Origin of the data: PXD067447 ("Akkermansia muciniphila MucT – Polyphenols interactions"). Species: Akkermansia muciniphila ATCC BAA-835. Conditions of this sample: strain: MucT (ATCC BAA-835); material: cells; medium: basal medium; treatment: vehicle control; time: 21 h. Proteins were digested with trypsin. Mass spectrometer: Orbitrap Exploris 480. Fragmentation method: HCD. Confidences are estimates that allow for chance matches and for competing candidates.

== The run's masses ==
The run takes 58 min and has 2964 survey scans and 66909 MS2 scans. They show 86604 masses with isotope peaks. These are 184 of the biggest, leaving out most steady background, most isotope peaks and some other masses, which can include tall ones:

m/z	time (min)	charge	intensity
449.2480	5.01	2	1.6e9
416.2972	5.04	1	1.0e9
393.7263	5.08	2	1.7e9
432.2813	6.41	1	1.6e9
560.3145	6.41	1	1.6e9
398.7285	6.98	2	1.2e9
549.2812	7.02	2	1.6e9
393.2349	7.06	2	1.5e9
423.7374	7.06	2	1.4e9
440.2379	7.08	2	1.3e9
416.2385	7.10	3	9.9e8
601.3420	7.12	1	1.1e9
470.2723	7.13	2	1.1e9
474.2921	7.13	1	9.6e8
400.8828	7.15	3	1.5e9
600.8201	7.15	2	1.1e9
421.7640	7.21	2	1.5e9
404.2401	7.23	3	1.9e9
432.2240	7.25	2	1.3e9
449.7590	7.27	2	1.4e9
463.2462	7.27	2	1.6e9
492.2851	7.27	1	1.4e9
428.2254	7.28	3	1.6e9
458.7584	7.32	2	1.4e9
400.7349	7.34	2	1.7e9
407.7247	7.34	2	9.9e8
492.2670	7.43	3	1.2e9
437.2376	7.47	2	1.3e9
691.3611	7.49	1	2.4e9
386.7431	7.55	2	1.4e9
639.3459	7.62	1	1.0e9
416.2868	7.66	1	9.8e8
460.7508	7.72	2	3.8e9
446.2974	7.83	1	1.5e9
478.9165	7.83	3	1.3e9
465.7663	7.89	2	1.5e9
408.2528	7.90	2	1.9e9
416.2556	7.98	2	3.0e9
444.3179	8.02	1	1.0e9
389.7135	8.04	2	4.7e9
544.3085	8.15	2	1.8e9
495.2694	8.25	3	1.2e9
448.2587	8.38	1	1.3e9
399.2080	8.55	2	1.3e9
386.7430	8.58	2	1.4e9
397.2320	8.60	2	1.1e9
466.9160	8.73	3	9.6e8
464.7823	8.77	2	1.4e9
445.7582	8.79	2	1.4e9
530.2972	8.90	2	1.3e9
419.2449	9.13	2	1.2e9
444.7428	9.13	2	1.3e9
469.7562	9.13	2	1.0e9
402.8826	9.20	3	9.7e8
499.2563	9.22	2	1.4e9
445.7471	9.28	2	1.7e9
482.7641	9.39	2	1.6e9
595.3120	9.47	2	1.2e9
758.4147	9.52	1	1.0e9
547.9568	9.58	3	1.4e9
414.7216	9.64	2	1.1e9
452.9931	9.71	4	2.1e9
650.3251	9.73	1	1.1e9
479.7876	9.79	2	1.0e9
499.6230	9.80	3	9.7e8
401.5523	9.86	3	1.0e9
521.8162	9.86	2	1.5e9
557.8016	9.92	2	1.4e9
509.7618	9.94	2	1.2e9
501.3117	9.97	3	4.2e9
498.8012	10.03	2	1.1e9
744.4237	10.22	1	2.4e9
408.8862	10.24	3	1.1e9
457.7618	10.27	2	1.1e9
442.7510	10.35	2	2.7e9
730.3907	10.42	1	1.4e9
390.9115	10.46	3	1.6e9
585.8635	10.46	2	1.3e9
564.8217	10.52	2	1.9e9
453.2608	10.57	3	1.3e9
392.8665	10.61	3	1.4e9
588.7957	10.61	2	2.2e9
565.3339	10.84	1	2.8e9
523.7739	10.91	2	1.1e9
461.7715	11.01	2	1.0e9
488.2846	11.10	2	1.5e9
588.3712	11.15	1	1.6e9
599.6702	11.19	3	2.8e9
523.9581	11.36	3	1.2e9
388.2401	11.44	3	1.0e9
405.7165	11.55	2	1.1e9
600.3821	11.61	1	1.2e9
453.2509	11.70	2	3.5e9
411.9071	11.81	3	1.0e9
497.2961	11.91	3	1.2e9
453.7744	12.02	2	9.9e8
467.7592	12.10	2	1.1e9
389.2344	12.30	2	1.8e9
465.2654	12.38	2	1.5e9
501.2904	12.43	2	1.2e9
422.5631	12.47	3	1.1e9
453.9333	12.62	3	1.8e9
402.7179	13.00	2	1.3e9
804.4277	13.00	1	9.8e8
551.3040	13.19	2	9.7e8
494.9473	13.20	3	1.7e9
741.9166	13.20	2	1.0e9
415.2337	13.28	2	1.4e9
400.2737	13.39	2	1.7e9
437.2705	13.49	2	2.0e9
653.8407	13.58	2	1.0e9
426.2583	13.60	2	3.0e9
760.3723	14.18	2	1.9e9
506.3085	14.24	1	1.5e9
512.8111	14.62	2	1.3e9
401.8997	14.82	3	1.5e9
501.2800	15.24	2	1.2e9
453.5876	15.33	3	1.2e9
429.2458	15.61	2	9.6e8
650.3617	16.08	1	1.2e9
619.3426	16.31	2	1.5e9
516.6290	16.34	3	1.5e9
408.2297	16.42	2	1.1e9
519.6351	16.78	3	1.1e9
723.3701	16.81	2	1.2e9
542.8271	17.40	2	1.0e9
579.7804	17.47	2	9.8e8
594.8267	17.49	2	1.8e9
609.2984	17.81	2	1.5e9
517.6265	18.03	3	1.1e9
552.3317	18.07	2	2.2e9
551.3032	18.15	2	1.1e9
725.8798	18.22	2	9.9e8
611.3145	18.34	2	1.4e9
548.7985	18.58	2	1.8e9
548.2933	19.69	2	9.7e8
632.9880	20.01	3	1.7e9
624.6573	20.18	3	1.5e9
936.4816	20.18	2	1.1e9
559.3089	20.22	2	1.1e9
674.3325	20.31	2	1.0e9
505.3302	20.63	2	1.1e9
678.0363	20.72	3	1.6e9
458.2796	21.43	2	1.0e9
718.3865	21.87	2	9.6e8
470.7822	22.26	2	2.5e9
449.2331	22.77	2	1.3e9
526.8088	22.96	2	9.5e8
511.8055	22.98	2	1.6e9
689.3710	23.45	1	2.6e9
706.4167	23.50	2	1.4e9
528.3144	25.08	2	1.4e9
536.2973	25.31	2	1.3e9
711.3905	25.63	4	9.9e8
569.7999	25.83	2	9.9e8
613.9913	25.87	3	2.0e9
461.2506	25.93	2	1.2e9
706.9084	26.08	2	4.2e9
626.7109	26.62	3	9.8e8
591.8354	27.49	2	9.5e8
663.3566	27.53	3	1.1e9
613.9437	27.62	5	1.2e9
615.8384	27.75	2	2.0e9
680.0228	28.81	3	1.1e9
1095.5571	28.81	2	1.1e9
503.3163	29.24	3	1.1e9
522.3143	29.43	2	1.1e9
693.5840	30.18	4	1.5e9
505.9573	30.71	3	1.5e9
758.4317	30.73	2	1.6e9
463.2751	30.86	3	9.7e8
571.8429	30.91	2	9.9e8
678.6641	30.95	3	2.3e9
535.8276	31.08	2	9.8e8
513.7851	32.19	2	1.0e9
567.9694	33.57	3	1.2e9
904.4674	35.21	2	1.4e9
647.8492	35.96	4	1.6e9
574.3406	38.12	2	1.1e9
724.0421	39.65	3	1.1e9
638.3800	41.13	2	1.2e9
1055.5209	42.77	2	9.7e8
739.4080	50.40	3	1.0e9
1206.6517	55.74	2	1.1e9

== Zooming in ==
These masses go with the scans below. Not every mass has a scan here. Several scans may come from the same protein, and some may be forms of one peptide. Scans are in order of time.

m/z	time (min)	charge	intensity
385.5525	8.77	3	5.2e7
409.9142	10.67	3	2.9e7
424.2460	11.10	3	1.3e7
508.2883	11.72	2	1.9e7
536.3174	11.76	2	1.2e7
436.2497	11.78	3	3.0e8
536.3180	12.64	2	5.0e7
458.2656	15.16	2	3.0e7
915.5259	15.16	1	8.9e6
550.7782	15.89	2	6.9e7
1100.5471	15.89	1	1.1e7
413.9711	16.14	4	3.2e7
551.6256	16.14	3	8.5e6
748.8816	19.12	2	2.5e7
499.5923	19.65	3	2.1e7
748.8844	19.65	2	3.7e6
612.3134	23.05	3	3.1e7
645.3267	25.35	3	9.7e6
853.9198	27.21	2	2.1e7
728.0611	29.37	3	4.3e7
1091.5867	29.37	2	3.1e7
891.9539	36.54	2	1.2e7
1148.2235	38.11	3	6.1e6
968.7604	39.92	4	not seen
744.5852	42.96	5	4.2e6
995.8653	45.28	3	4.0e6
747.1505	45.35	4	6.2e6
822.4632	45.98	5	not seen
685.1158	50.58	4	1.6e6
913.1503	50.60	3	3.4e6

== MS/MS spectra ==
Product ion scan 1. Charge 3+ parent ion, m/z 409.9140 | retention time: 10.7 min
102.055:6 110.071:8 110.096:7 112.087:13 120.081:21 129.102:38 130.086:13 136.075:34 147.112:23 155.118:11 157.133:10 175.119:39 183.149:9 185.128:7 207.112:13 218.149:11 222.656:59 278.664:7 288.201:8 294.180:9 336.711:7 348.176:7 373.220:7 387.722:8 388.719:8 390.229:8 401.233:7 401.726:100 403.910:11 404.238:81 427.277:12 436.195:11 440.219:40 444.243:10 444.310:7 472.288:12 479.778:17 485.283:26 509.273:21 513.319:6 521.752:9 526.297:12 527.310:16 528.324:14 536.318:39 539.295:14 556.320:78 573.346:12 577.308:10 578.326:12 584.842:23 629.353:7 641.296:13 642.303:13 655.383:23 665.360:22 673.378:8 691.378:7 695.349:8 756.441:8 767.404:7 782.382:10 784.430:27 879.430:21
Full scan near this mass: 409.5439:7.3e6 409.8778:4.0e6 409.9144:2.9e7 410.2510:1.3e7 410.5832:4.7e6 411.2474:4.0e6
Assignment: RISQAVELRR [secure, 99%]
Fragment annotation: 175.12 = y1 | 222.66 = y3(2+) | 573.35 = y4 | 336.71 = y5(2+) | 479.78 = y8(2+) | 536.32 = y9(2+) | 485.28 = b4 | 556.32 = b5 | 278.66 = b5(2+) | 655.38 = b6 | 784.43 = b7 | 527.31 = b9(2+) | 427.28 = y3-17 | 539.30 = b5-17 | 767.40 = b7-17 | 528.32 = a5 | 756.44 = a7 | 403.91 = precursor-18(3+) | 404.24 = precursor-17(3+) | 102.06 = imm. E | 112.09 = imm. R-17
Probable co-eluting peptide: IAYPSHNPEAK/3 at m/z 409.54, with 147.11 = y1 | 185.13 = b2 | 218.15 = y2 | 444.24 = y4 | 695.35 = y6 | 782.38 = y7 | 879.43 = y8

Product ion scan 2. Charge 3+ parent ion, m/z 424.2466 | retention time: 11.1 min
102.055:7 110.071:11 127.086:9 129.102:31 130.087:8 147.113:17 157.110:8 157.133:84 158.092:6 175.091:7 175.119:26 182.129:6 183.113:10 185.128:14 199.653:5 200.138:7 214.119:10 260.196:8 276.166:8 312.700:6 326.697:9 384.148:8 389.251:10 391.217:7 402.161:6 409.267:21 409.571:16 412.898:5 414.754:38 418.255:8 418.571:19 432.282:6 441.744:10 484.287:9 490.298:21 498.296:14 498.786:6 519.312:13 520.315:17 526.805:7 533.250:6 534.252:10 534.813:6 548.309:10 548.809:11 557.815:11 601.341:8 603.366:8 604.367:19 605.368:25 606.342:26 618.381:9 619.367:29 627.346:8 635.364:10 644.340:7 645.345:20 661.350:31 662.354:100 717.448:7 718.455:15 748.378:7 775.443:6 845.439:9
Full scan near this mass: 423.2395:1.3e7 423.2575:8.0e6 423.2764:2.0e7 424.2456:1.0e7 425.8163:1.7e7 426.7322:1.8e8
Assignment: RRLPEETLTR [secure, 99%]
Fragment annotation: 175.12 = y1 | 276.17 = y2 | 389.25 = y3 | 490.30 = y4 | 748.38 = y6 | 845.44 = y7 | 557.82 = y9(2+) | 157.11 = b2(2+) | 326.70 = b5(2+) | 391.22 = b6(2+) | 441.74 = b7(2+) | 548.81 = b9(2+) | 158.09 = y1-17 | 409.27 = b3-17 | 635.36 = b5-17 | 418.57 = precursor-17(3+) | 102.06 = imm. E

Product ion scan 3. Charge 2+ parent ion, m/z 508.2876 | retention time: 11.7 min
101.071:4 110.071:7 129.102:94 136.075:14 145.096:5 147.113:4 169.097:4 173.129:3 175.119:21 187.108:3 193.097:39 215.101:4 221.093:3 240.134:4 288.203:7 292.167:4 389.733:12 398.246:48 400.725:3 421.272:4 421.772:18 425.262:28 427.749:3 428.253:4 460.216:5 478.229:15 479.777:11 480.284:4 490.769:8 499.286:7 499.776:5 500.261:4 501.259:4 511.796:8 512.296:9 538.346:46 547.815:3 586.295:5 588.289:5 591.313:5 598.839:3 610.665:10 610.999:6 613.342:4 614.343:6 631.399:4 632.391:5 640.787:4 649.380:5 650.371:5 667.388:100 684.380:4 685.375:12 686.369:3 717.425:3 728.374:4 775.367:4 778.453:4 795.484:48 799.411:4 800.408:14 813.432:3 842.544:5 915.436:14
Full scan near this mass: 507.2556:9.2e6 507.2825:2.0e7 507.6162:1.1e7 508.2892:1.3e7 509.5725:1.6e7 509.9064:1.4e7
Assignment: GYKEIHLR [secure, 99%]
Fragment annotation: 175.12 = y1 | 288.20 = y2 | 425.26 = y3 | 538.35 = y4 | 667.39 = y5 | 795.48 = y6 | 398.25 = y6(2+) | 479.78 = y7(2+) | 221.09 = b2 | 478.23 = b4 | 591.31 = b5 | 728.37 = b6 | 649.38 = y5-18 | 778.45 = y6-17 | 389.73 = y6-17(2+) | 460.22 = b4-18 | 193.10 = a2 | 499.29 = precursor-18(2+) | 499.78 = precursor-17(2+) | 292.17 = int(YK) | 110.07 = imm. H | 136.08 = imm. Y

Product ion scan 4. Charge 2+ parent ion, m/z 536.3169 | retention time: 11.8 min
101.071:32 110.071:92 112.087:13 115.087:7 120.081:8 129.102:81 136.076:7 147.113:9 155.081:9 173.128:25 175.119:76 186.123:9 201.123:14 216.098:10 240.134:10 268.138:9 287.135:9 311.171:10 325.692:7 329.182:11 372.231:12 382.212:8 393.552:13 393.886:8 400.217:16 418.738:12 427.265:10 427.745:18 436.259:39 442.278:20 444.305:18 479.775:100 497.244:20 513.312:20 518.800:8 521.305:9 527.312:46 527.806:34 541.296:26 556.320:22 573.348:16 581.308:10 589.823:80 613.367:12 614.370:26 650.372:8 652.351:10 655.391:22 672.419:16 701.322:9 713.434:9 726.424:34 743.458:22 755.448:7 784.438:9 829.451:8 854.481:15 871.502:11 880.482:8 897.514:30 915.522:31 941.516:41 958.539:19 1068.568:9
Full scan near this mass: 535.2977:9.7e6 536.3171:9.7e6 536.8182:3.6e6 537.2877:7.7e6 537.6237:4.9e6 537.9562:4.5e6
Relative to scan 1, the neutral mass is about 156.10 Da lighter. Shared peaks include that scan's y1, y4 and y8(2+). Shifted by that mass: scan 1's b4 to 329.18 (b3 here), b5 to 400.22 (b4 here).
Assignment: ISQAVELRR [secure, 99%]
Fragment annotation: 175.12 = y1 | 444.31 = y3 | 573.35 = y4 | 672.42 = y5 | 743.46 = y6 | 372.23 = y6(2+) | 871.50 = y7 | 436.26 = y7(2+) | 958.54 = y8 | 479.78 = y8(2+) | 201.12 = b2 | 329.18 = b3 | 400.22 = b4 | 897.51 = b8 | 556.32 = y4-17 | 655.39 = y5-17 | 726.42 = y6-17 | 854.48 = y7-17 | 427.75 = y7-17(2+) | 941.52 = y8-17 | 311.17 = b3-18 | 382.21 = b4-18 | 880.48 = b8-17 | 173.13 = a2 | 527.31 = precursor-18(2+) | 527.81 = precursor-17(2+) | 216.10 = int(SQ) | 287.14 = int(SQA) | 101.07 = imm. Q | 112.09 = imm. R-17

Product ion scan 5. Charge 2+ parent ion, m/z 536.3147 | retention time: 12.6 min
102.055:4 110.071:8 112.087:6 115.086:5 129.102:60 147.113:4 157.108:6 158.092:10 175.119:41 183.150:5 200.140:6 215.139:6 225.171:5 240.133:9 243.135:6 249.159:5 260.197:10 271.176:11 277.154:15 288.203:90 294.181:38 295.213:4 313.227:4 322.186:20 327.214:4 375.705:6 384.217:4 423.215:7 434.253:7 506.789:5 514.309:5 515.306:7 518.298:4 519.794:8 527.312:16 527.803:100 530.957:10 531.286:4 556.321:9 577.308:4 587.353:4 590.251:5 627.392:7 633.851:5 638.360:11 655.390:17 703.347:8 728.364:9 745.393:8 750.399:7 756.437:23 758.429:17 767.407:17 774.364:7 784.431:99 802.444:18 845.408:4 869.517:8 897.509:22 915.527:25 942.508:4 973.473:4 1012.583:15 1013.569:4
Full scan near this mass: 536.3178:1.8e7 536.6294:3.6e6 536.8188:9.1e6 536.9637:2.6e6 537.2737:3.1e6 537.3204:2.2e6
Compared with scan 1, the neutral mass is about 156.11 Da lighter. The peaks in common include that scan's b5, b6, b7 and y1.
Assignment: RISQAVELR [probable, 90%]
Fragment annotation: 175.12 = y1 | 288.20 = y2 | 587.35 = y5 | 294.18 = y5(2+) | 802.44 = y7 | 915.53 = y8 | 556.32 = b5 | 655.39 = b6 | 784.43 = b7 | 897.51 = b8 | 157.11 = y1-18 | 158.09 = y1-17 | 271.18 = y2-17 | 638.36 = b6-17 | 767.41 = b7-17 | 627.39 = a6 | 756.44 = a7 | 869.52 = a8 | 527.31 = precursor-18(2+) | 527.80 = precursor-17(2+) | 215.14 = int(EL-28) | 243.14 = int(EL) | 102.06 = imm. E | 112.09 = imm. R-17

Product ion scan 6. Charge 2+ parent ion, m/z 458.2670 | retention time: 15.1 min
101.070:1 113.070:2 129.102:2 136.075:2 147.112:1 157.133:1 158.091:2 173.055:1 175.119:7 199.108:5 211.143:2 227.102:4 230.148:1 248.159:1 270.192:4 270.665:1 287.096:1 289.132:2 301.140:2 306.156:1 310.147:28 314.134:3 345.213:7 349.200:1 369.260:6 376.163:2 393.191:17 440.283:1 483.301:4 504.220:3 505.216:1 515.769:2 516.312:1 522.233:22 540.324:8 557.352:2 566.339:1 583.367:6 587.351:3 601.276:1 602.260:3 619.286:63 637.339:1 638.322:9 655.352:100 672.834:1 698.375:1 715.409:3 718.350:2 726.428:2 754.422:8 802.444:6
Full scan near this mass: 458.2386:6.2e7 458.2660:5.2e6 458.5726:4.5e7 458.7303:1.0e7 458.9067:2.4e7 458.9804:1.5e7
Against scan 5, the neutral mass is about 156.10 Da lighter. The peaks in common include scan 5's y1, y5 and y7.
Assignment: ISQAVELR [probable, 90%]
Fragment annotation: 175.12 = y1 | 516.31 = y4 | 587.35 = y5 | 715.41 = y6 | 802.44 = y7 | 158.09 = y1-17 | 349.20 = y6-18(2+) | 101.07 = imm. Q
Probable co-eluting peptide: RIVNGDVPESMR/3 at m/z 458.24, with 270.19 = b2 | 306.16 = y2 | 369.26 = b3 | 393.19 = y3 | 483.30 = b4 | 522.23 = y4 | 540.32 = b5 | 619.29 = y5 | 655.35 = b6 | 718.35 = y6 | 754.42 = b7

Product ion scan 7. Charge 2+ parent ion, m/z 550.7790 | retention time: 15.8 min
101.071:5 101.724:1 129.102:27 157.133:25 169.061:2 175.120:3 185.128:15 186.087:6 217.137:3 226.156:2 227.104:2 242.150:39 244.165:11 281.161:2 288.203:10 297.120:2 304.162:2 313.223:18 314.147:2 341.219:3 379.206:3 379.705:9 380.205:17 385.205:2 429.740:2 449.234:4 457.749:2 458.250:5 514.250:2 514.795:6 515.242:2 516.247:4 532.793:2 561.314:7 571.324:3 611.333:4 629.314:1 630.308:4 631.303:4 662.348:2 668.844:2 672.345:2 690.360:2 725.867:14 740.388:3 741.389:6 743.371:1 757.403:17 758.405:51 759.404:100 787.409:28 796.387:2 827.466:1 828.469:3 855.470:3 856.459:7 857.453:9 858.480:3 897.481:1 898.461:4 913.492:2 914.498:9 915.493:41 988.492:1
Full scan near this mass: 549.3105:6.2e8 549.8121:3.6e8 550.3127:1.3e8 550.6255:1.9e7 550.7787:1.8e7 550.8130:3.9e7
Assignment: GQQPEPFAAR [probable, 90%]
Fragment annotation: 175.12 = y1 | 561.31 = y5 | 281.16 = y5(2+) | 690.36 = y6 | 787.41 = y7 | 186.09 = b2 | 314.15 = b3 | 672.35 = y6-18 | 385.21 = y7-18(2+) | 449.23 = y8-18(2+) | 169.06 = b2-17 | 297.12 = b3-17 | 101.07 = imm. Q
Probable co-eluting peptide: ALGVPMREPK/2 at m/z 549.31, with 185.13 = b2 | 242.15 = b3 | 244.17 = y2 | 341.22 = b4 | 757.40 = y6 | 913.49 = y8

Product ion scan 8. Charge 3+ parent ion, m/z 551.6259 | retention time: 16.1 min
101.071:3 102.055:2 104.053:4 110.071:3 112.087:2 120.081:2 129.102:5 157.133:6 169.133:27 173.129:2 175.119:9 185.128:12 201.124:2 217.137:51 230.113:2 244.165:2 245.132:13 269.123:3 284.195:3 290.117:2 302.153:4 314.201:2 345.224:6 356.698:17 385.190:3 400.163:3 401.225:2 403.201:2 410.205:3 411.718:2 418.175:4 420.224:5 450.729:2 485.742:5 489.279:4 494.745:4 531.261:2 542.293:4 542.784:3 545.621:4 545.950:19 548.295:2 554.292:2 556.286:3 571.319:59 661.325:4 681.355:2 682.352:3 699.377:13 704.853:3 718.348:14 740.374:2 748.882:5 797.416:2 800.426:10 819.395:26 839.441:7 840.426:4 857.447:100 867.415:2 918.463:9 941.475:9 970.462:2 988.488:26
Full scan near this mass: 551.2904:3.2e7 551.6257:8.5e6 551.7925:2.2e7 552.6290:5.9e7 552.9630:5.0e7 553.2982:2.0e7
Assignment: RKQELNGDFFSRR [probable, 90%]
Fragment annotation: 175.12 = y1 | 356.70 = y5(2+) | 556.29 = y9(2+) | 748.88 = y12(2+) | 941.48 = b8 | 401.23 = y3-17 | 548.30 = y4-17 | 867.42 = y7-17 | 740.37 = y12-17(2+) | 545.62 = precursor-18(3+) | 545.95 = precursor-17(3+) | 101.07 = imm. Q | 102.06 = imm. E | 112.09 = imm. R-17 | 120.08 = imm. F
Probable co-eluting peptide: IMGTQPEGIR/2 at m/z 551.29, with 245.13 = b2 | 302.15 = b3 | 345.22 = y3 | 403.20 = b4 | 531.26 = b5 | 571.32 = y5 | 699.38 = y6 | 800.43 = y7 | 857.45 = y8 | 988.49 = y9

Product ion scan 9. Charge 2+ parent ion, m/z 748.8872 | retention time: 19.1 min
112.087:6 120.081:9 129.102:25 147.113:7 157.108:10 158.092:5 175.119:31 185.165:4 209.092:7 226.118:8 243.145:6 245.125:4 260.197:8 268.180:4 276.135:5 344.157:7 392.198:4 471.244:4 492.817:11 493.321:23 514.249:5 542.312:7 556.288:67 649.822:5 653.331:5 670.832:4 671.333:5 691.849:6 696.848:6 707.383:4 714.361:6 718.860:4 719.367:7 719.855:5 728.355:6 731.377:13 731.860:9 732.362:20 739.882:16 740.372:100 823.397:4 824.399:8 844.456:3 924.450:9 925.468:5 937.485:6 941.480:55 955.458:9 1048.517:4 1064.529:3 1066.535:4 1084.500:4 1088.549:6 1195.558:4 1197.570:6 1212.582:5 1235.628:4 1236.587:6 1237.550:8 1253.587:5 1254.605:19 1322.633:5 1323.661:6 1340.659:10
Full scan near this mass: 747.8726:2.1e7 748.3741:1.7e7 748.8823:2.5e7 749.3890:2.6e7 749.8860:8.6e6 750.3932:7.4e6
Relative to scan 8, this peptide measures about 156.10 Da lighter. The peaks in common include that scan's b8 and y1. Shifted by that mass, divided by the ion's charge: scan 8's y12(2+) to 670.83 (y11(2+) here).
Assignment: RKQELNGDFFSR [secure, 99%]
Fragment annotation: 175.12 = y1 | 556.29 = y4 | 955.46 = y8 | 1084.50 = y9 | 1340.66 = y11 | 670.83 = y11(2+) | 941.48 = b8 | 471.24 = b8(2+) | 1088.55 = b9 | 1235.63 = b10 | 1322.63 = b11 | 157.11 = y1-18 | 158.09 = y1-17 | 245.13 = y2-17 | 392.20 = y3-17 | 268.18 = b2-17 | 924.45 = b8-17 | 739.88 = precursor-18(2+) | 740.37 = precursor-17(2+) | 112.09 = imm. R-17 | 120.08 = imm. F | 671.33 = y11(2+) 13C

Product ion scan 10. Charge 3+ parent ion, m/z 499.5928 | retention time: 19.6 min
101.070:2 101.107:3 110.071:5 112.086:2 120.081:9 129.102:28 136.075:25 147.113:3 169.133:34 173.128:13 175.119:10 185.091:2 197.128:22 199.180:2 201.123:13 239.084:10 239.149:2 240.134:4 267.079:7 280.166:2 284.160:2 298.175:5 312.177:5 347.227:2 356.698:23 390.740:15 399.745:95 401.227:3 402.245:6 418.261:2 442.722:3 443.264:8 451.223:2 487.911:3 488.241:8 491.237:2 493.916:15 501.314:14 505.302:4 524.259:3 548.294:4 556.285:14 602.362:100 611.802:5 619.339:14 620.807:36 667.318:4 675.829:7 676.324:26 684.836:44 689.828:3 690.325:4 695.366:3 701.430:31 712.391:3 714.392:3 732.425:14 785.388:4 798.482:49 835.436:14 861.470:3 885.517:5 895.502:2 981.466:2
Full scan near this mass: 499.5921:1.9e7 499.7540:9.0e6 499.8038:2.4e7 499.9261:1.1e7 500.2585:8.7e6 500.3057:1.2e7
Compared with scan 8, this peptide measures about 156.10 Da lighter. The peaks in common include that scan's y1, y5(2+) and y9(2+).
Assignment: KQELNGDFFSRR [secure, 99%]
Fragment annotation: 175.12 = y1 | 712.39 = y5 | 356.70 = y5(2+) | 442.72 = y7(2+) | 556.29 = y9(2+) | 620.81 = y10(2+) | 684.84 = y11(2+) | 401.23 = y3-17 | 548.29 = y4-17 | 695.37 = y5-17 | 611.80 = y10-18(2+) | 675.83 = y11-18(2+) | 676.32 = y11-17(2+) | 239.15 = b2-18 | 240.13 = b2-17 | 120.08 = b2-18(2+) | 185.09 = b3-17(2+) | 101.11 = a1 | 493.92 = precursor-17(3+) | 101.07 = imm. Q | 112.09 = imm. R-17
Probable co-eluting peptide: LSPVTVQVR/2 at m/z 499.80, with 201.12 = b2 | 298.18 = b3 | 402.25 = y3 | 501.31 = y4 | 602.36 = y5 | 701.43 = y6 | 798.48 = y7 | 885.52 = y8

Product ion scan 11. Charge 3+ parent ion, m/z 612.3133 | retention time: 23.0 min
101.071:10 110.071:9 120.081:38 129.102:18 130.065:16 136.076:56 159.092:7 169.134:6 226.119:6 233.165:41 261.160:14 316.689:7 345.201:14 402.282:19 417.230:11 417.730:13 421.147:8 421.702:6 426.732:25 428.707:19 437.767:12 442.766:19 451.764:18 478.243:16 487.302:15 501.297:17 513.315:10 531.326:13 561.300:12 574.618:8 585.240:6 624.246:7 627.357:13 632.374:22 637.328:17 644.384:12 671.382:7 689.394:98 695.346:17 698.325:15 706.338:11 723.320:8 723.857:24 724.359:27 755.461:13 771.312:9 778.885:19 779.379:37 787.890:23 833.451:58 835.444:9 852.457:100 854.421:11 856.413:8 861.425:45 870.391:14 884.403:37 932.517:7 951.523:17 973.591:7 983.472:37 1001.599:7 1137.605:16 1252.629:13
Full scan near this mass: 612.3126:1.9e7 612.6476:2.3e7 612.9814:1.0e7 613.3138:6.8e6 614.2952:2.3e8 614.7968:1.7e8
Assignment: IFQGHDWVYGTEVRK [uncertain, 50%]; alternatively LFQGHDWVYGTEVRK [uncertain, 50%]
The sequence fits with Ile and with Leu.
Fragment annotation (top candidate): 402.28 = y3 | 531.33 = y4 | 632.37 = y5 | 316.69 = y5(2+) | 689.39 = y6 | 345.20 = y6(2+) | 852.46 = y7 | 426.73 = y7(2+) | 951.52 = y8 | 1137.61 = y9 | 1252.63 = y10 | 695.35 = y11(2+) | 723.86 = y12(2+) | 787.89 = y13(2+) | 861.43 = y14(2+) | 574.62 = y14(3+) | 261.16 = b2 | 698.33 = b6 | 884.40 = b7 | 983.47 = b8 | 129.10 = y1-18 | 513.32 = y4-18 | 671.38 = y6-18 | 417.73 = y7-18(2+) | 778.89 = y13-18(2+) | 779.38 = y13-17(2+) | 233.17 = a2 | 856.41 = a7 | 101.07 = imm. Q | 110.07 = imm. H | 120.08 = imm. F | 136.08 = imm. Y | 159.09 = imm. W | 724.36 = y12(2+) 13C
Probable co-eluting peptide: RATIANKFVPVAGGSAFK/3 at m/z 612.02, with 627.36 = b6 | 637.33 = y7 | 833.45 = y9 | 932.52 = y10

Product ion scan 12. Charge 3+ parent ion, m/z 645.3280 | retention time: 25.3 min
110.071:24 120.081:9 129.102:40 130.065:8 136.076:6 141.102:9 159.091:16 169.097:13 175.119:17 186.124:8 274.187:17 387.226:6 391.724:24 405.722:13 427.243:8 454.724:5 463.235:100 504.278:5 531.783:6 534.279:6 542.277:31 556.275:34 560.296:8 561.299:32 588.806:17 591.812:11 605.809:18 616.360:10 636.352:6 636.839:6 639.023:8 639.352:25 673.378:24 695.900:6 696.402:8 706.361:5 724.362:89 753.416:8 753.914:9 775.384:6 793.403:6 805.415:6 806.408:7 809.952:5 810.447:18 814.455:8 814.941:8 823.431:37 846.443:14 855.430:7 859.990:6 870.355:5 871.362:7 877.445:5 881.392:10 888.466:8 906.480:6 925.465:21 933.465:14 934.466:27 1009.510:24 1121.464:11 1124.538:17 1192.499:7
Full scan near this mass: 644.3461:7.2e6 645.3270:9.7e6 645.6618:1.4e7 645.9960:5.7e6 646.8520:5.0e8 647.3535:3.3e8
Assignment: ARIFQGHDWVYGTEVR [uncertain, 50%]; alternatively ARLFQGHDWVYGTEVR [uncertain, 50%]
The sequence fits with Ile and with Leu.
Fragment annotation (top candidate): 175.12 = y1 | 274.19 = y2 | 504.28 = y4 | 561.30 = y5 | 724.36 = y6 | 823.43 = y7 | 1009.51 = y8 | 1124.54 = y9 | 616.36 = b5 | 673.38 = b6 | 405.72 = b7(2+) | 925.47 = b8 | 463.24 = b8(2+) | 556.28 = b9(2+) | 605.81 = b10(2+) | 805.42 = y7-18 | 806.41 = y7-17 | 793.40 = b7-17 | 454.72 = b8-17(2+) | 110.07 = imm. H | 120.08 = imm. F | 136.08 = imm. Y | 159.09 = imm. W

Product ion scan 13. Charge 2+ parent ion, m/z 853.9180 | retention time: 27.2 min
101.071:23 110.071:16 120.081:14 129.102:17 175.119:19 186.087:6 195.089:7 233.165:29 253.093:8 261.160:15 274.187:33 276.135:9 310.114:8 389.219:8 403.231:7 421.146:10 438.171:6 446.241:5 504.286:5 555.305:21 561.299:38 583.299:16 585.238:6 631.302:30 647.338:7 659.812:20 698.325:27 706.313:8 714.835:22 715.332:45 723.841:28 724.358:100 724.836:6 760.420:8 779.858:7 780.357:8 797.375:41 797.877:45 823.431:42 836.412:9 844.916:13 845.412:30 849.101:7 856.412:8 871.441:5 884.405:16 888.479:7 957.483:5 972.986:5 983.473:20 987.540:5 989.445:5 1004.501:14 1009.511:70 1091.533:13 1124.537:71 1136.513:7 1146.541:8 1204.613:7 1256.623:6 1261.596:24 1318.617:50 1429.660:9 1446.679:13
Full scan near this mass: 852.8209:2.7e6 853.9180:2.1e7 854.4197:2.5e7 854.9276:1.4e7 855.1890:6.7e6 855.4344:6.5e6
Assignment: IFQGHDWVYGTEVR [uncertain, 50%]; alternatively LFQGHDWVYGTEVR [uncertain, 50%]
The sequence fits with Ile and with Leu.
Fragment annotation (top candidate): 175.12 = y1 | 274.19 = y2 | 403.23 = y3 | 561.30 = y5 | 724.36 = y6 | 823.43 = y7 | 1009.51 = y8 | 1124.54 = y9 | 1261.60 = y10 | 631.30 = y10(2+) | 1318.62 = y11 | 659.81 = y11(2+) | 1446.68 = y12 | 723.84 = y12(2+) | 797.38 = y13(2+) | 261.16 = b2 | 389.22 = b3 | 446.24 = b4 | 583.30 = b5 | 698.33 = b6 | 884.41 = b7 | 983.47 = b8 | 1146.54 = b9 | 1429.66 = y12-17 | 714.84 = y12-18(2+) | 715.33 = y12-17(2+) | 233.17 = a2 | 555.31 = a5 | 856.41 = a7 | 844.92 = precursor-18(2+) | 845.41 = precursor-17(2+) | 186.09 = int(QG) | 195.09 = int(GH) | 253.09 = int(HD) | 276.14 = int(FQ) | 310.11 = int(GHD) | 438.17 = int(QGHD) | 101.07 = imm. Q | 110.07 = imm. H | 120.08 = imm. F | 797.88 = y13(2+) 13C

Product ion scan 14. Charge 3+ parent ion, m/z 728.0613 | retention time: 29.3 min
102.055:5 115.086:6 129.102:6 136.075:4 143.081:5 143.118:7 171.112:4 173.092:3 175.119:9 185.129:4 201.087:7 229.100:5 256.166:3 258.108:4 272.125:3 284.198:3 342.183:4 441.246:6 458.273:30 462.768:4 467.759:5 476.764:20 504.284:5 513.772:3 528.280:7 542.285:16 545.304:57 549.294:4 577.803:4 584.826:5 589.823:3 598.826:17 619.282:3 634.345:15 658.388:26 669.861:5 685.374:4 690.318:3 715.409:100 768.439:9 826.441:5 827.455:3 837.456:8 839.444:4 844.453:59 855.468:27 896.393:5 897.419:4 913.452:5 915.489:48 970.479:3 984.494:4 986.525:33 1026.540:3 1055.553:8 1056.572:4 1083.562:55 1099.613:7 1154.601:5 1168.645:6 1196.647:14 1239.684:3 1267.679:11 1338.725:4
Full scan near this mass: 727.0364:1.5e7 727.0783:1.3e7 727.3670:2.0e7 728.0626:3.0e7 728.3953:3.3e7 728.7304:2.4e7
Assignment: GIIVRNDSPMLAAEGISPSVR [secure, 99%]
Fragment annotation: 175.12 = y1 | 458.27 = y4 | 545.30 = y5 | 658.39 = y6 | 715.41 = y7 | 844.45 = y8 | 915.49 = y9 | 986.53 = y10 | 1099.61 = y11 | 171.11 = b2 | 284.20 = b3 | 768.44 = b7 | 855.47 = b8 | 476.76 = b9(2+) | 1083.56 = b10 | 542.29 = b10(2+) | 1196.65 = b11 | 598.83 = b11(2+) | 1267.68 = b12 | 634.35 = b12(2+) | 1338.73 = b13 | 669.86 = b13(2+) | 441.25 = y4-17 | 528.28 = y5-17 | 826.44 = y8-18 | 837.46 = b8-18 | 467.76 = b9-18(2+) | 589.82 = b11-18(2+) | 143.12 = a2 | 1168.65 = a11 | 1239.68 = a12 | 115.09 = int(AA-28) | 143.08 = int(AA) | 173.09 = int(AE-28) | 185.13 = int(LA) | 201.09 = int(AE) | 229.10 = int(PM) | 256.17 = int(LAA) | 258.11 = int(AEG) | 272.13 = int(AAE) | 342.18 = int(PML) | 102.06 = imm. E

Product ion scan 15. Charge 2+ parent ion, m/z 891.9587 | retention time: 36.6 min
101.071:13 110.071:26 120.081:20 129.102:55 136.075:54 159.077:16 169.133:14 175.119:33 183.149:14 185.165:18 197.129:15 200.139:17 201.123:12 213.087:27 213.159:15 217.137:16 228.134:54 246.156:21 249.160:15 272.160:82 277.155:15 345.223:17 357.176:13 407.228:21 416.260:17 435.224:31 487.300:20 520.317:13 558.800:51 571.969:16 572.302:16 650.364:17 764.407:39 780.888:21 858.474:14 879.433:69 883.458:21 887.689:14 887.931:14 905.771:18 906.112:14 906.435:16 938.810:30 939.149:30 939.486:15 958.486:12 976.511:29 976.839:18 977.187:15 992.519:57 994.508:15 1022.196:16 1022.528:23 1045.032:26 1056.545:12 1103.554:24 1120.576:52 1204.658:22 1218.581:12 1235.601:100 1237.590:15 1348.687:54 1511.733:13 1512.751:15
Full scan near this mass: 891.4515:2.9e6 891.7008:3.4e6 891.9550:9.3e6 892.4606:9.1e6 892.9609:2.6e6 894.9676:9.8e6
Assignment: TGLYLDQLDNYAAVAR [secure, 99%]
Fragment annotation: 175.12 = y1 | 246.16 = y2 | 345.22 = y3 | 416.26 = y4 | 487.30 = y5 | 650.36 = y6 | 764.41 = y7 | 879.43 = y8 | 992.52 = y9 | 1120.58 = y10 | 1235.60 = y11 | 1348.69 = y12 | 159.08 = b2 | 272.16 = b3 | 435.22 = b4 | 1103.55 = y10-17 | 1218.58 = y11-17 | 407.23 = a4 | 249.16 = int(LY-28) | 277.16 = int(LY) | 357.18 = int(LDQ) | 101.07 = imm. Q | 136.08 = imm. Y

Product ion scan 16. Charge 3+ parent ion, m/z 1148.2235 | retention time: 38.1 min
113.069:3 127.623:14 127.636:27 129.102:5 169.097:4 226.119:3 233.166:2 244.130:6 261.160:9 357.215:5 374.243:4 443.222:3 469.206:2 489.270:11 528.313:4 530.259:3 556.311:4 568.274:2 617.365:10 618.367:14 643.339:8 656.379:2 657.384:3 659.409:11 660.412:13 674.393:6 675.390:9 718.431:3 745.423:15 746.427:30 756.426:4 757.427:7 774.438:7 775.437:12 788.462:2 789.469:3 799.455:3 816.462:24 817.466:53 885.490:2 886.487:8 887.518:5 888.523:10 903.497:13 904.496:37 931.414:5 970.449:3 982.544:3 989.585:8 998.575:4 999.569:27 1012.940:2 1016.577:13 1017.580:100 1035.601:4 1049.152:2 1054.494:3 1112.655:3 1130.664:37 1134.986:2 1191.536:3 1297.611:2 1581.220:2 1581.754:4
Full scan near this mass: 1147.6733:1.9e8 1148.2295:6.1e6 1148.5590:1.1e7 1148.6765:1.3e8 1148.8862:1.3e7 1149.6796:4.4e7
Assignment: APIPQNEVLVIDEYPMGEYTNVGHFNGPEGR [probable, 90%]
Fragment annotation: 970.45 = y9 | 931.41 = y17(2+) | 1012.94 = y18(2+) | 1134.99 = y20(2+) | 1191.54 = y21(2+) | 1297.61 = y23(2+) | 1581.22 = y28(2+) | 1054.49 = y28(3+) | 169.10 = b2

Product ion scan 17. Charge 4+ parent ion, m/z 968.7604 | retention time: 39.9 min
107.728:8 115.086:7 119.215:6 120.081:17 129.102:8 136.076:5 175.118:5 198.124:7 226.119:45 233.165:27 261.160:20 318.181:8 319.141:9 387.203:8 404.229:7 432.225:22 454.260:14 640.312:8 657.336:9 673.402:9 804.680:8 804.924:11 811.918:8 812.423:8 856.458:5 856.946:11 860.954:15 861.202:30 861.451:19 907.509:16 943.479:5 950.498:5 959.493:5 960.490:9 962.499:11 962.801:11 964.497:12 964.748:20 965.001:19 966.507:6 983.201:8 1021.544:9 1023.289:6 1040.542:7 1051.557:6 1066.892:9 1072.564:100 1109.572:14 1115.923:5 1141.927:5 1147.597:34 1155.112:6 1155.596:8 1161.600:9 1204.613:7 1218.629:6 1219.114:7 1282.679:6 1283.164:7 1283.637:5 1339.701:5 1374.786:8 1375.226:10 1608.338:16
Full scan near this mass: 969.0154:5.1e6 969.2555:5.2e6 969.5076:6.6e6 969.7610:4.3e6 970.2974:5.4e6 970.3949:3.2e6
Assignment: IFGNPQPGDVVALKDFKDRFLGSAMFNPHSQIVAR [probable, 90%]
Fragment annotation: 175.12 = y1 | 673.40 = y6 | 907.51 = y8 | 454.26 = y8(2+) | 1021.54 = y9 | 1218.63 = y21(2+) | 1282.68 = y22(2+) | 1608.34 = y29(2+) | 1072.56 = y29(3+) | 1147.60 = y31(3+) | 1204.61 = y33(3+) | 261.16 = b2 | 318.18 = b3 | 432.23 = b4 | 657.34 = b6 | 640.31 = b6-17 | 962.50 = b18-18(2+) | 1040.54 = b19-18(2+) | 233.17 = a2 | 404.23 = a4 | 964.50 = precursor-17(4+) | 198.12 = int(PQ-28) | 226.12 = int(PQ) | 319.14 = int(FGN) | 120.08 = imm. F | 964.75 = precursor-17(4+) 13C | 965.00 = precursor-17(4+) 13C2

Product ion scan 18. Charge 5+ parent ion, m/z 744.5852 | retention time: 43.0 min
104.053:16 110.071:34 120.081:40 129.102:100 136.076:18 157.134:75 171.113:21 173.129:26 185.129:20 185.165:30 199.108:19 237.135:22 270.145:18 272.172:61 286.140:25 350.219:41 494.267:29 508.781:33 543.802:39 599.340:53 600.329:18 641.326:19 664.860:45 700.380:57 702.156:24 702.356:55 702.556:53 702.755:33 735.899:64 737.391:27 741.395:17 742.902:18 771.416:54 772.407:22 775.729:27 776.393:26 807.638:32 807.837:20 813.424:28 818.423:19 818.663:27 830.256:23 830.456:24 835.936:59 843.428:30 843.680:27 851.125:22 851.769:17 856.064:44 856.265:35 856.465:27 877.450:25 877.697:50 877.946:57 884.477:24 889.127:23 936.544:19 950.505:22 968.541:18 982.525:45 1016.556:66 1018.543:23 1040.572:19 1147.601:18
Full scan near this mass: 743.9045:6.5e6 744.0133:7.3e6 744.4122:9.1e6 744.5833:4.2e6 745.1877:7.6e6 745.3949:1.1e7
Assignment: IVHVSMEDKELIDYFTKEAAAMGGNTVVIREPR [probable, 90%]
Fragment annotation: 272.17 = y2 | 599.34 = y11(2+) | 664.86 = y12(2+) | 700.38 = y13(2+) | 735.90 = y14(2+) | 771.42 = y15(2+) | 835.94 = y16(2+) | 600.33 = y17(3+) | 950.51 = y18(2+) | 737.39 = y20(3+) | 775.73 = y21(3+) | 813.42 = y22(3+) | 851.13 = y23(3+) | 702.16 = y31(5+) | 350.22 = b3 | 641.33 = b11(2+) | 185.17 = a2 | 104.05 = imm. M | 110.07 = imm. H | 120.08 = imm. F | 136.08 = imm. Y | 702.36 = y31(5+) 13C | 702.56 = y31(5+) 13C2 | 702.76 = y31(5+) 13C3

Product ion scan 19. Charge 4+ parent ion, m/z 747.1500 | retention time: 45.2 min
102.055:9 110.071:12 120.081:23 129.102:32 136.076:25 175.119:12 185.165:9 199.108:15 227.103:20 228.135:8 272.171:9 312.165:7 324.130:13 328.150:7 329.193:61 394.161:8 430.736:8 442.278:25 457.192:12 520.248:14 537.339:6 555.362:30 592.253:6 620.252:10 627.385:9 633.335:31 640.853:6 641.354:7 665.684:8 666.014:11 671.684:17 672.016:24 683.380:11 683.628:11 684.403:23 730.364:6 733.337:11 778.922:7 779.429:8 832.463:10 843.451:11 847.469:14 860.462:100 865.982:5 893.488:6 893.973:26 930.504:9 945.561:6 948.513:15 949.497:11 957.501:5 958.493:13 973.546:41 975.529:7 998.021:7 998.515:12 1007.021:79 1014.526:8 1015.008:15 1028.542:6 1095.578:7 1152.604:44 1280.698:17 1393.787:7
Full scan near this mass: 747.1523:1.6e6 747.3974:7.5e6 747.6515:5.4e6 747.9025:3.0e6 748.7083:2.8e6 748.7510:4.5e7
Assignment: ADHPVLLNIPETEYLKGFTYELLPGR [secure, 99%]
Fragment annotation: 175.12 = y1 | 329.19 = y3 | 442.28 = y4 | 555.36 = y5 | 684.40 = y6 | 847.47 = y7 | 948.51 = y8 | 1095.58 = y9 | 1152.60 = y10 | 1280.70 = y11 | 640.85 = y11(2+) | 1393.79 = y12 | 778.92 = y13(2+) | 843.45 = y14(2+) | 893.97 = y15(2+) | 958.49 = y16(2+) | 1007.02 = y17(2+) | 671.68 = y17(3+) | 324.13 = b3 | 520.25 = b5 | 633.34 = b6 | 860.46 = b8 | 430.74 = b8(2+) | 973.55 = b9 | 312.17 = y3-17 | 930.50 = y8-18 | 949.50 = y16-18(2+) | 998.02 = y17-18(2+) | 998.52 = y17-17(2+) | 832.46 = a8 | 199.11 = int(PE-28) | 227.10 = int(PE) | 228.14 = int(LN) | 328.15 = int(PET) | 394.16 = int(TEY) | 457.19 = int(PETE) | 537.34 = int(PVLLN) | 620.25 = int(PETEY) | 733.34 = int(PETEYL) | 102.06 = imm. E | 110.07 = imm. H | 120.08 = imm. F | 136.08 = imm. Y | 641.35 = y11(2+) 13C | 672.02 = y17(3+) 13C | 779.43 = y13(2+) 13C

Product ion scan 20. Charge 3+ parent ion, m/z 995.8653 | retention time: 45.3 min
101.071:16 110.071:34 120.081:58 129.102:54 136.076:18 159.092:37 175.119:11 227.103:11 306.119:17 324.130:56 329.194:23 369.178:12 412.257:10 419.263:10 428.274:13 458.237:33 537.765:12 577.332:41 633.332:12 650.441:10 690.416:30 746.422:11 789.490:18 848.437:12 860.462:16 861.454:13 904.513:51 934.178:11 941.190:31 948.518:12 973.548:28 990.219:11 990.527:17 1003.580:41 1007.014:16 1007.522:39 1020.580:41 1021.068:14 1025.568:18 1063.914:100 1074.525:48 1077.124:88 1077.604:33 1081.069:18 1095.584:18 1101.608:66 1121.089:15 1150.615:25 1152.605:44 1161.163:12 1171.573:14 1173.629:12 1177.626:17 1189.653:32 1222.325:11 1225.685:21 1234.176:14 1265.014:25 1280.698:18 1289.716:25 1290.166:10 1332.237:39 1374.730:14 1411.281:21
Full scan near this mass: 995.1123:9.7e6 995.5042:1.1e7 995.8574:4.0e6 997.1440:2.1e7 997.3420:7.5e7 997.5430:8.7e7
Same neutral mass as scan 19, in a different charge state and at about the same time. Recurring here: scan 19's b9, y1, y3, y8, y9, y10, y11 and y17(2+).
Assignment: ADHPVLLNIPETEYLKGFTYELLPGR [probable, 90%]
Fragment annotation: 175.12 = y1 | 329.19 = y3 | 948.52 = y8 | 1095.58 = y9 | 1152.61 = y10 | 1280.70 = y11 | 1007.01 = y17(2+) | 324.13 = b3 | 633.33 = b6 | 746.42 = b7 | 860.46 = b8 | 973.55 = b9 | 306.12 = b3-18 | 110.07 = imm. H | 120.08 = imm. F | 136.08 = imm. Y

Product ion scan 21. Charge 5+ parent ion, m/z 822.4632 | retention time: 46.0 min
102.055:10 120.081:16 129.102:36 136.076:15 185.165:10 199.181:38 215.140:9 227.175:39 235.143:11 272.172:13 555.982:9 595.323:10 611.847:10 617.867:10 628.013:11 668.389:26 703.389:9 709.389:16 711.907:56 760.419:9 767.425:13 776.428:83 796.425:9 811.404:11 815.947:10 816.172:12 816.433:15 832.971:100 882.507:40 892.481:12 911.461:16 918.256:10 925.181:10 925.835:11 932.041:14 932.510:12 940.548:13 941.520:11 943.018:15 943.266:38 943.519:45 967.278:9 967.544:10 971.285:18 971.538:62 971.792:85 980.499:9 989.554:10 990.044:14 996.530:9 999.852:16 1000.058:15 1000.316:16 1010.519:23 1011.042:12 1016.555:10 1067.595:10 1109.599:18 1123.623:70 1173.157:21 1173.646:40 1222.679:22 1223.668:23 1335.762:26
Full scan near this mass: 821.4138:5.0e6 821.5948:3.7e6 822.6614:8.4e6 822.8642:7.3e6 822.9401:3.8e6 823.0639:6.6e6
Assignment: no confident match

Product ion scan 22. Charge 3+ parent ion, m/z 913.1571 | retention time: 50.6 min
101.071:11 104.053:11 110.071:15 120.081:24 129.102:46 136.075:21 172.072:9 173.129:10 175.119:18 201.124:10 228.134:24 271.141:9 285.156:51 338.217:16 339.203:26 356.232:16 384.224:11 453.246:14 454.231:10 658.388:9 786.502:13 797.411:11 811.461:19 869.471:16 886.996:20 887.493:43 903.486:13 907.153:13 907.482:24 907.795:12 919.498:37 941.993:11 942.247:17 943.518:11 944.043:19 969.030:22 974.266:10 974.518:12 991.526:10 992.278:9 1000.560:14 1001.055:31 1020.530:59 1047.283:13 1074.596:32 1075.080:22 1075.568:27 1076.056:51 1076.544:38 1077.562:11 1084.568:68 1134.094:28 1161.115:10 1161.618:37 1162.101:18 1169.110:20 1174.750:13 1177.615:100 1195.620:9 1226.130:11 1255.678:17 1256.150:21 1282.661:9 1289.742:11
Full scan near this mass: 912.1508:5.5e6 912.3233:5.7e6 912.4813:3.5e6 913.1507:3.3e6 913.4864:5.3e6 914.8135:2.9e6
Assignment: LNGVSVQCVTDNAFDFLKKEAALVR [probable, 90%]
Fragment annotation: 175.12 = y1 | 658.39 = y6 | 1174.75 = y10 | 1289.74 = y11 | 811.46 = y14(2+) | 919.50 = y16(2+) | 969.03 = y17(2+) | 1020.53 = y18(2+) | 1084.57 = y19(2+) | 1134.09 = y20(2+) | 1177.62 = y21(2+) | 1255.68 = y23(2+) | 228.13 = b2 | 285.16 = b3 | 384.22 = b4 | 1075.57 = y19-18(2+) | 1076.06 = y19-17(2+) | 1169.11 = y21-17(2+) | 453.25 = b5-18 | 454.23 = b5-17 | 356.23 = a4 | 907.15 = precursor-18(3+) | 907.48 = precursor-17(3+) | 172.07 = int(NG) | 173.13 = int(VT-28) | 201.12 = int(VT) | 271.14 = int(NGV) | 101.07 = imm. Q | 120.08 = imm. F

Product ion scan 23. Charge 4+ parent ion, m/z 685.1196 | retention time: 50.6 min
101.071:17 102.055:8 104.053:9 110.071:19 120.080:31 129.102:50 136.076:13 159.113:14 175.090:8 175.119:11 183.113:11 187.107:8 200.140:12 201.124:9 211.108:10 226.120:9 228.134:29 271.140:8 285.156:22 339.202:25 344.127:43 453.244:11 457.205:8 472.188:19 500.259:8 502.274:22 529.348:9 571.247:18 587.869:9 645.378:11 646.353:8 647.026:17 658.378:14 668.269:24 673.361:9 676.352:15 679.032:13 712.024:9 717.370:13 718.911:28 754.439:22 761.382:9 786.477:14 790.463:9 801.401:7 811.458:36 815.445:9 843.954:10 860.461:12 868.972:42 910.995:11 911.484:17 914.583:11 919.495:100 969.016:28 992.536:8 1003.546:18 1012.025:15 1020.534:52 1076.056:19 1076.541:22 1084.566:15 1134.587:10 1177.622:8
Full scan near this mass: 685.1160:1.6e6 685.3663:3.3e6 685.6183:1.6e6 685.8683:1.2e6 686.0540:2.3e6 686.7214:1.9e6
The same neutral mass as scan 22, in a different charge state and at about the same time. Shared peaks include scan 22's y1, y6, y14(2+), y16(2+), y17(2+), y18(2+), y19(2+) and y21(2+).
Assignment: LNGVSVQCVTDNAFDFLKKEAALVR [probable, 90%]
Fragment annotation: 175.12 = y1 | 529.35 = y5 | 658.38 = y6 | 786.48 = y7 | 914.58 = y8 | 587.87 = y10(2+) | 645.38 = y11(2+) | 718.91 = y12(2+) | 754.44 = y13(2+) | 811.46 = y14(2+) | 868.97 = y15(2+) | 919.50 = y16(2+) | 969.02 = y17(2+) | 646.35 = y17(3+) | 1020.53 = y18(2+) | 1084.57 = y19(2+) | 1177.62 = y21(2+) | 228.13 = b2 | 285.16 = b3 | 801.40 = b8 | 860.46 = y15-17(2+) | 911.00 = y16-17(2+) | 1012.03 = y18-17(2+) | 1076.06 = y19-17(2+) | 211.11 = b2-17 | 453.24 = b5-18 | 200.14 = a2 | 159.11 = int(VS-28) | 183.11 = int(VT-18) | 187.11 = int(VS) | 201.12 = int(VT) | 271.14 = int(NGV) | 101.07 = imm. Q | 102.06 = imm. E | 120.08 = imm. F

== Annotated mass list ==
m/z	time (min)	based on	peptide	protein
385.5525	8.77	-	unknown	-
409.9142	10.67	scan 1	RISQAVELRR	Putative SAM-dependent methyltransferase (B2UN28)
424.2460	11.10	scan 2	RRLPEETLTR	Putative SAM-dependent methyltransferase (B2UN28)
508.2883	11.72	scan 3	GYKEIHLR	Putative SAM-dependent methyltransferase (B2UN28)
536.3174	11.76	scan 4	ISQAVELRR	Putative SAM-dependent methyltransferase (B2UN28)
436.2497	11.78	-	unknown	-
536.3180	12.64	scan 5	RISQAVELR	Putative SAM-dependent methyltransferase (B2UN28)
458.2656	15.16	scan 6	ISQAVELR	Putative SAM-dependent methyltransferase (B2UN28)
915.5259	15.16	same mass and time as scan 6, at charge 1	ISQAVELR	Putative SAM-dependent methyltransferase (B2UN28)
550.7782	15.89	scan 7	GQQPEPFAAR	Putative SAM-dependent methyltransferase (B2UN28)
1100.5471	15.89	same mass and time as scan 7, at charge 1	GQQPEPFAAR	Putative SAM-dependent methyltransferase (B2UN28)
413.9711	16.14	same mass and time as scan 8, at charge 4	RKQELNGDFFSRR	Putative SAM-dependent methyltransferase (B2UN28)
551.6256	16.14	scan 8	RKQELNGDFFSRR	Putative SAM-dependent methyltransferase (B2UN28)
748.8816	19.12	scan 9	RKQELNGDFFSR	Putative SAM-dependent methyltransferase (B2UN28)
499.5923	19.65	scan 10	KQELNGDFFSRR	Putative SAM-dependent methyltransferase (B2UN28)
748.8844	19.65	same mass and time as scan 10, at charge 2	KQELNGDFFSRR	Putative SAM-dependent methyltransferase (B2UN28)
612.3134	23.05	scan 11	IFQGHDWVYGTEVRK (I or L uncertain)	Putative SAM-dependent methyltransferase (B2UN28)
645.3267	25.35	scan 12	ARIFQGHDWVYGTEVR (I or L uncertain)	Putative SAM-dependent methyltransferase (B2UN28)
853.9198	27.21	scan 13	IFQGHDWVYGTEVR (I or L uncertain)	Putative SAM-dependent methyltransferase (B2UN28)
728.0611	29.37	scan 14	GIIVRNDSPMLAAEGISPSVR	Putative SAM-dependent methyltransferase (B2UN28)
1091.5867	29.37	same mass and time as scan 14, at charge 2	GIIVRNDSPMLAAEGISPSVR	Putative SAM-dependent methyltransferase (B2UN28)
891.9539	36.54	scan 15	TGLYLDQLDNYAAVAR	Putative SAM-dependent methyltransferase (B2UN28)
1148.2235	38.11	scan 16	APIPQNEVLVIDEYPMGEYTNVGHFNGPEGR	Uncharacterized protein (B2UMS0)
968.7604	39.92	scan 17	IFGNPQPGDVVALKDFKDRFLGSAMFNPHSQIVAR	Putative SAM-dependent methyltransferase (B2UN28)
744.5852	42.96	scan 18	IVHVSMEDKELIDYFTKEAAAMGGNTVVIREPR	Uncharacterized protein (B2UMS0)
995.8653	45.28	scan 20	ADHPVLLNIPETEYLKGFTYELLPGR	Putative SAM-dependent methyltransferase (B2UN28)
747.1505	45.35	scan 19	ADHPVLLNIPETEYLKGFTYELLPGR	Putative SAM-dependent methyltransferase (B2UN28)
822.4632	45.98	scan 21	unknown	-
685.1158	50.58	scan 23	LNGVSVQCVTDNAFDFLKKEAALVR	Putative SAM-dependent methyltransferase (B2UN28)
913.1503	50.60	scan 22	LNGVSVQCVTDNAFDFLKKEAALVR	Putative SAM-dependent methyltransferase (B2UN28)

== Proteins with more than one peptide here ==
- Scans 1, 2, 3, 4, 5, 6, 7, 8, 9, 10, 11, 12, 13, 14, 15, 17, 19, 20, 22 and 23: 18 peptides of Putative SAM-dependent methyltransferase (Amuc_1821, B2UN28). These scans cover residues 10-61, 66-97, 146-166, 170-179, 195-210, 258-282, 312-319 and 369-394 of its 394 residues.
- Scans 16 and 18: 2 peptides of Uncharacterized protein (Amuc_0284, B2UMS0). These scans cover residues 39-102 of its 147 residues.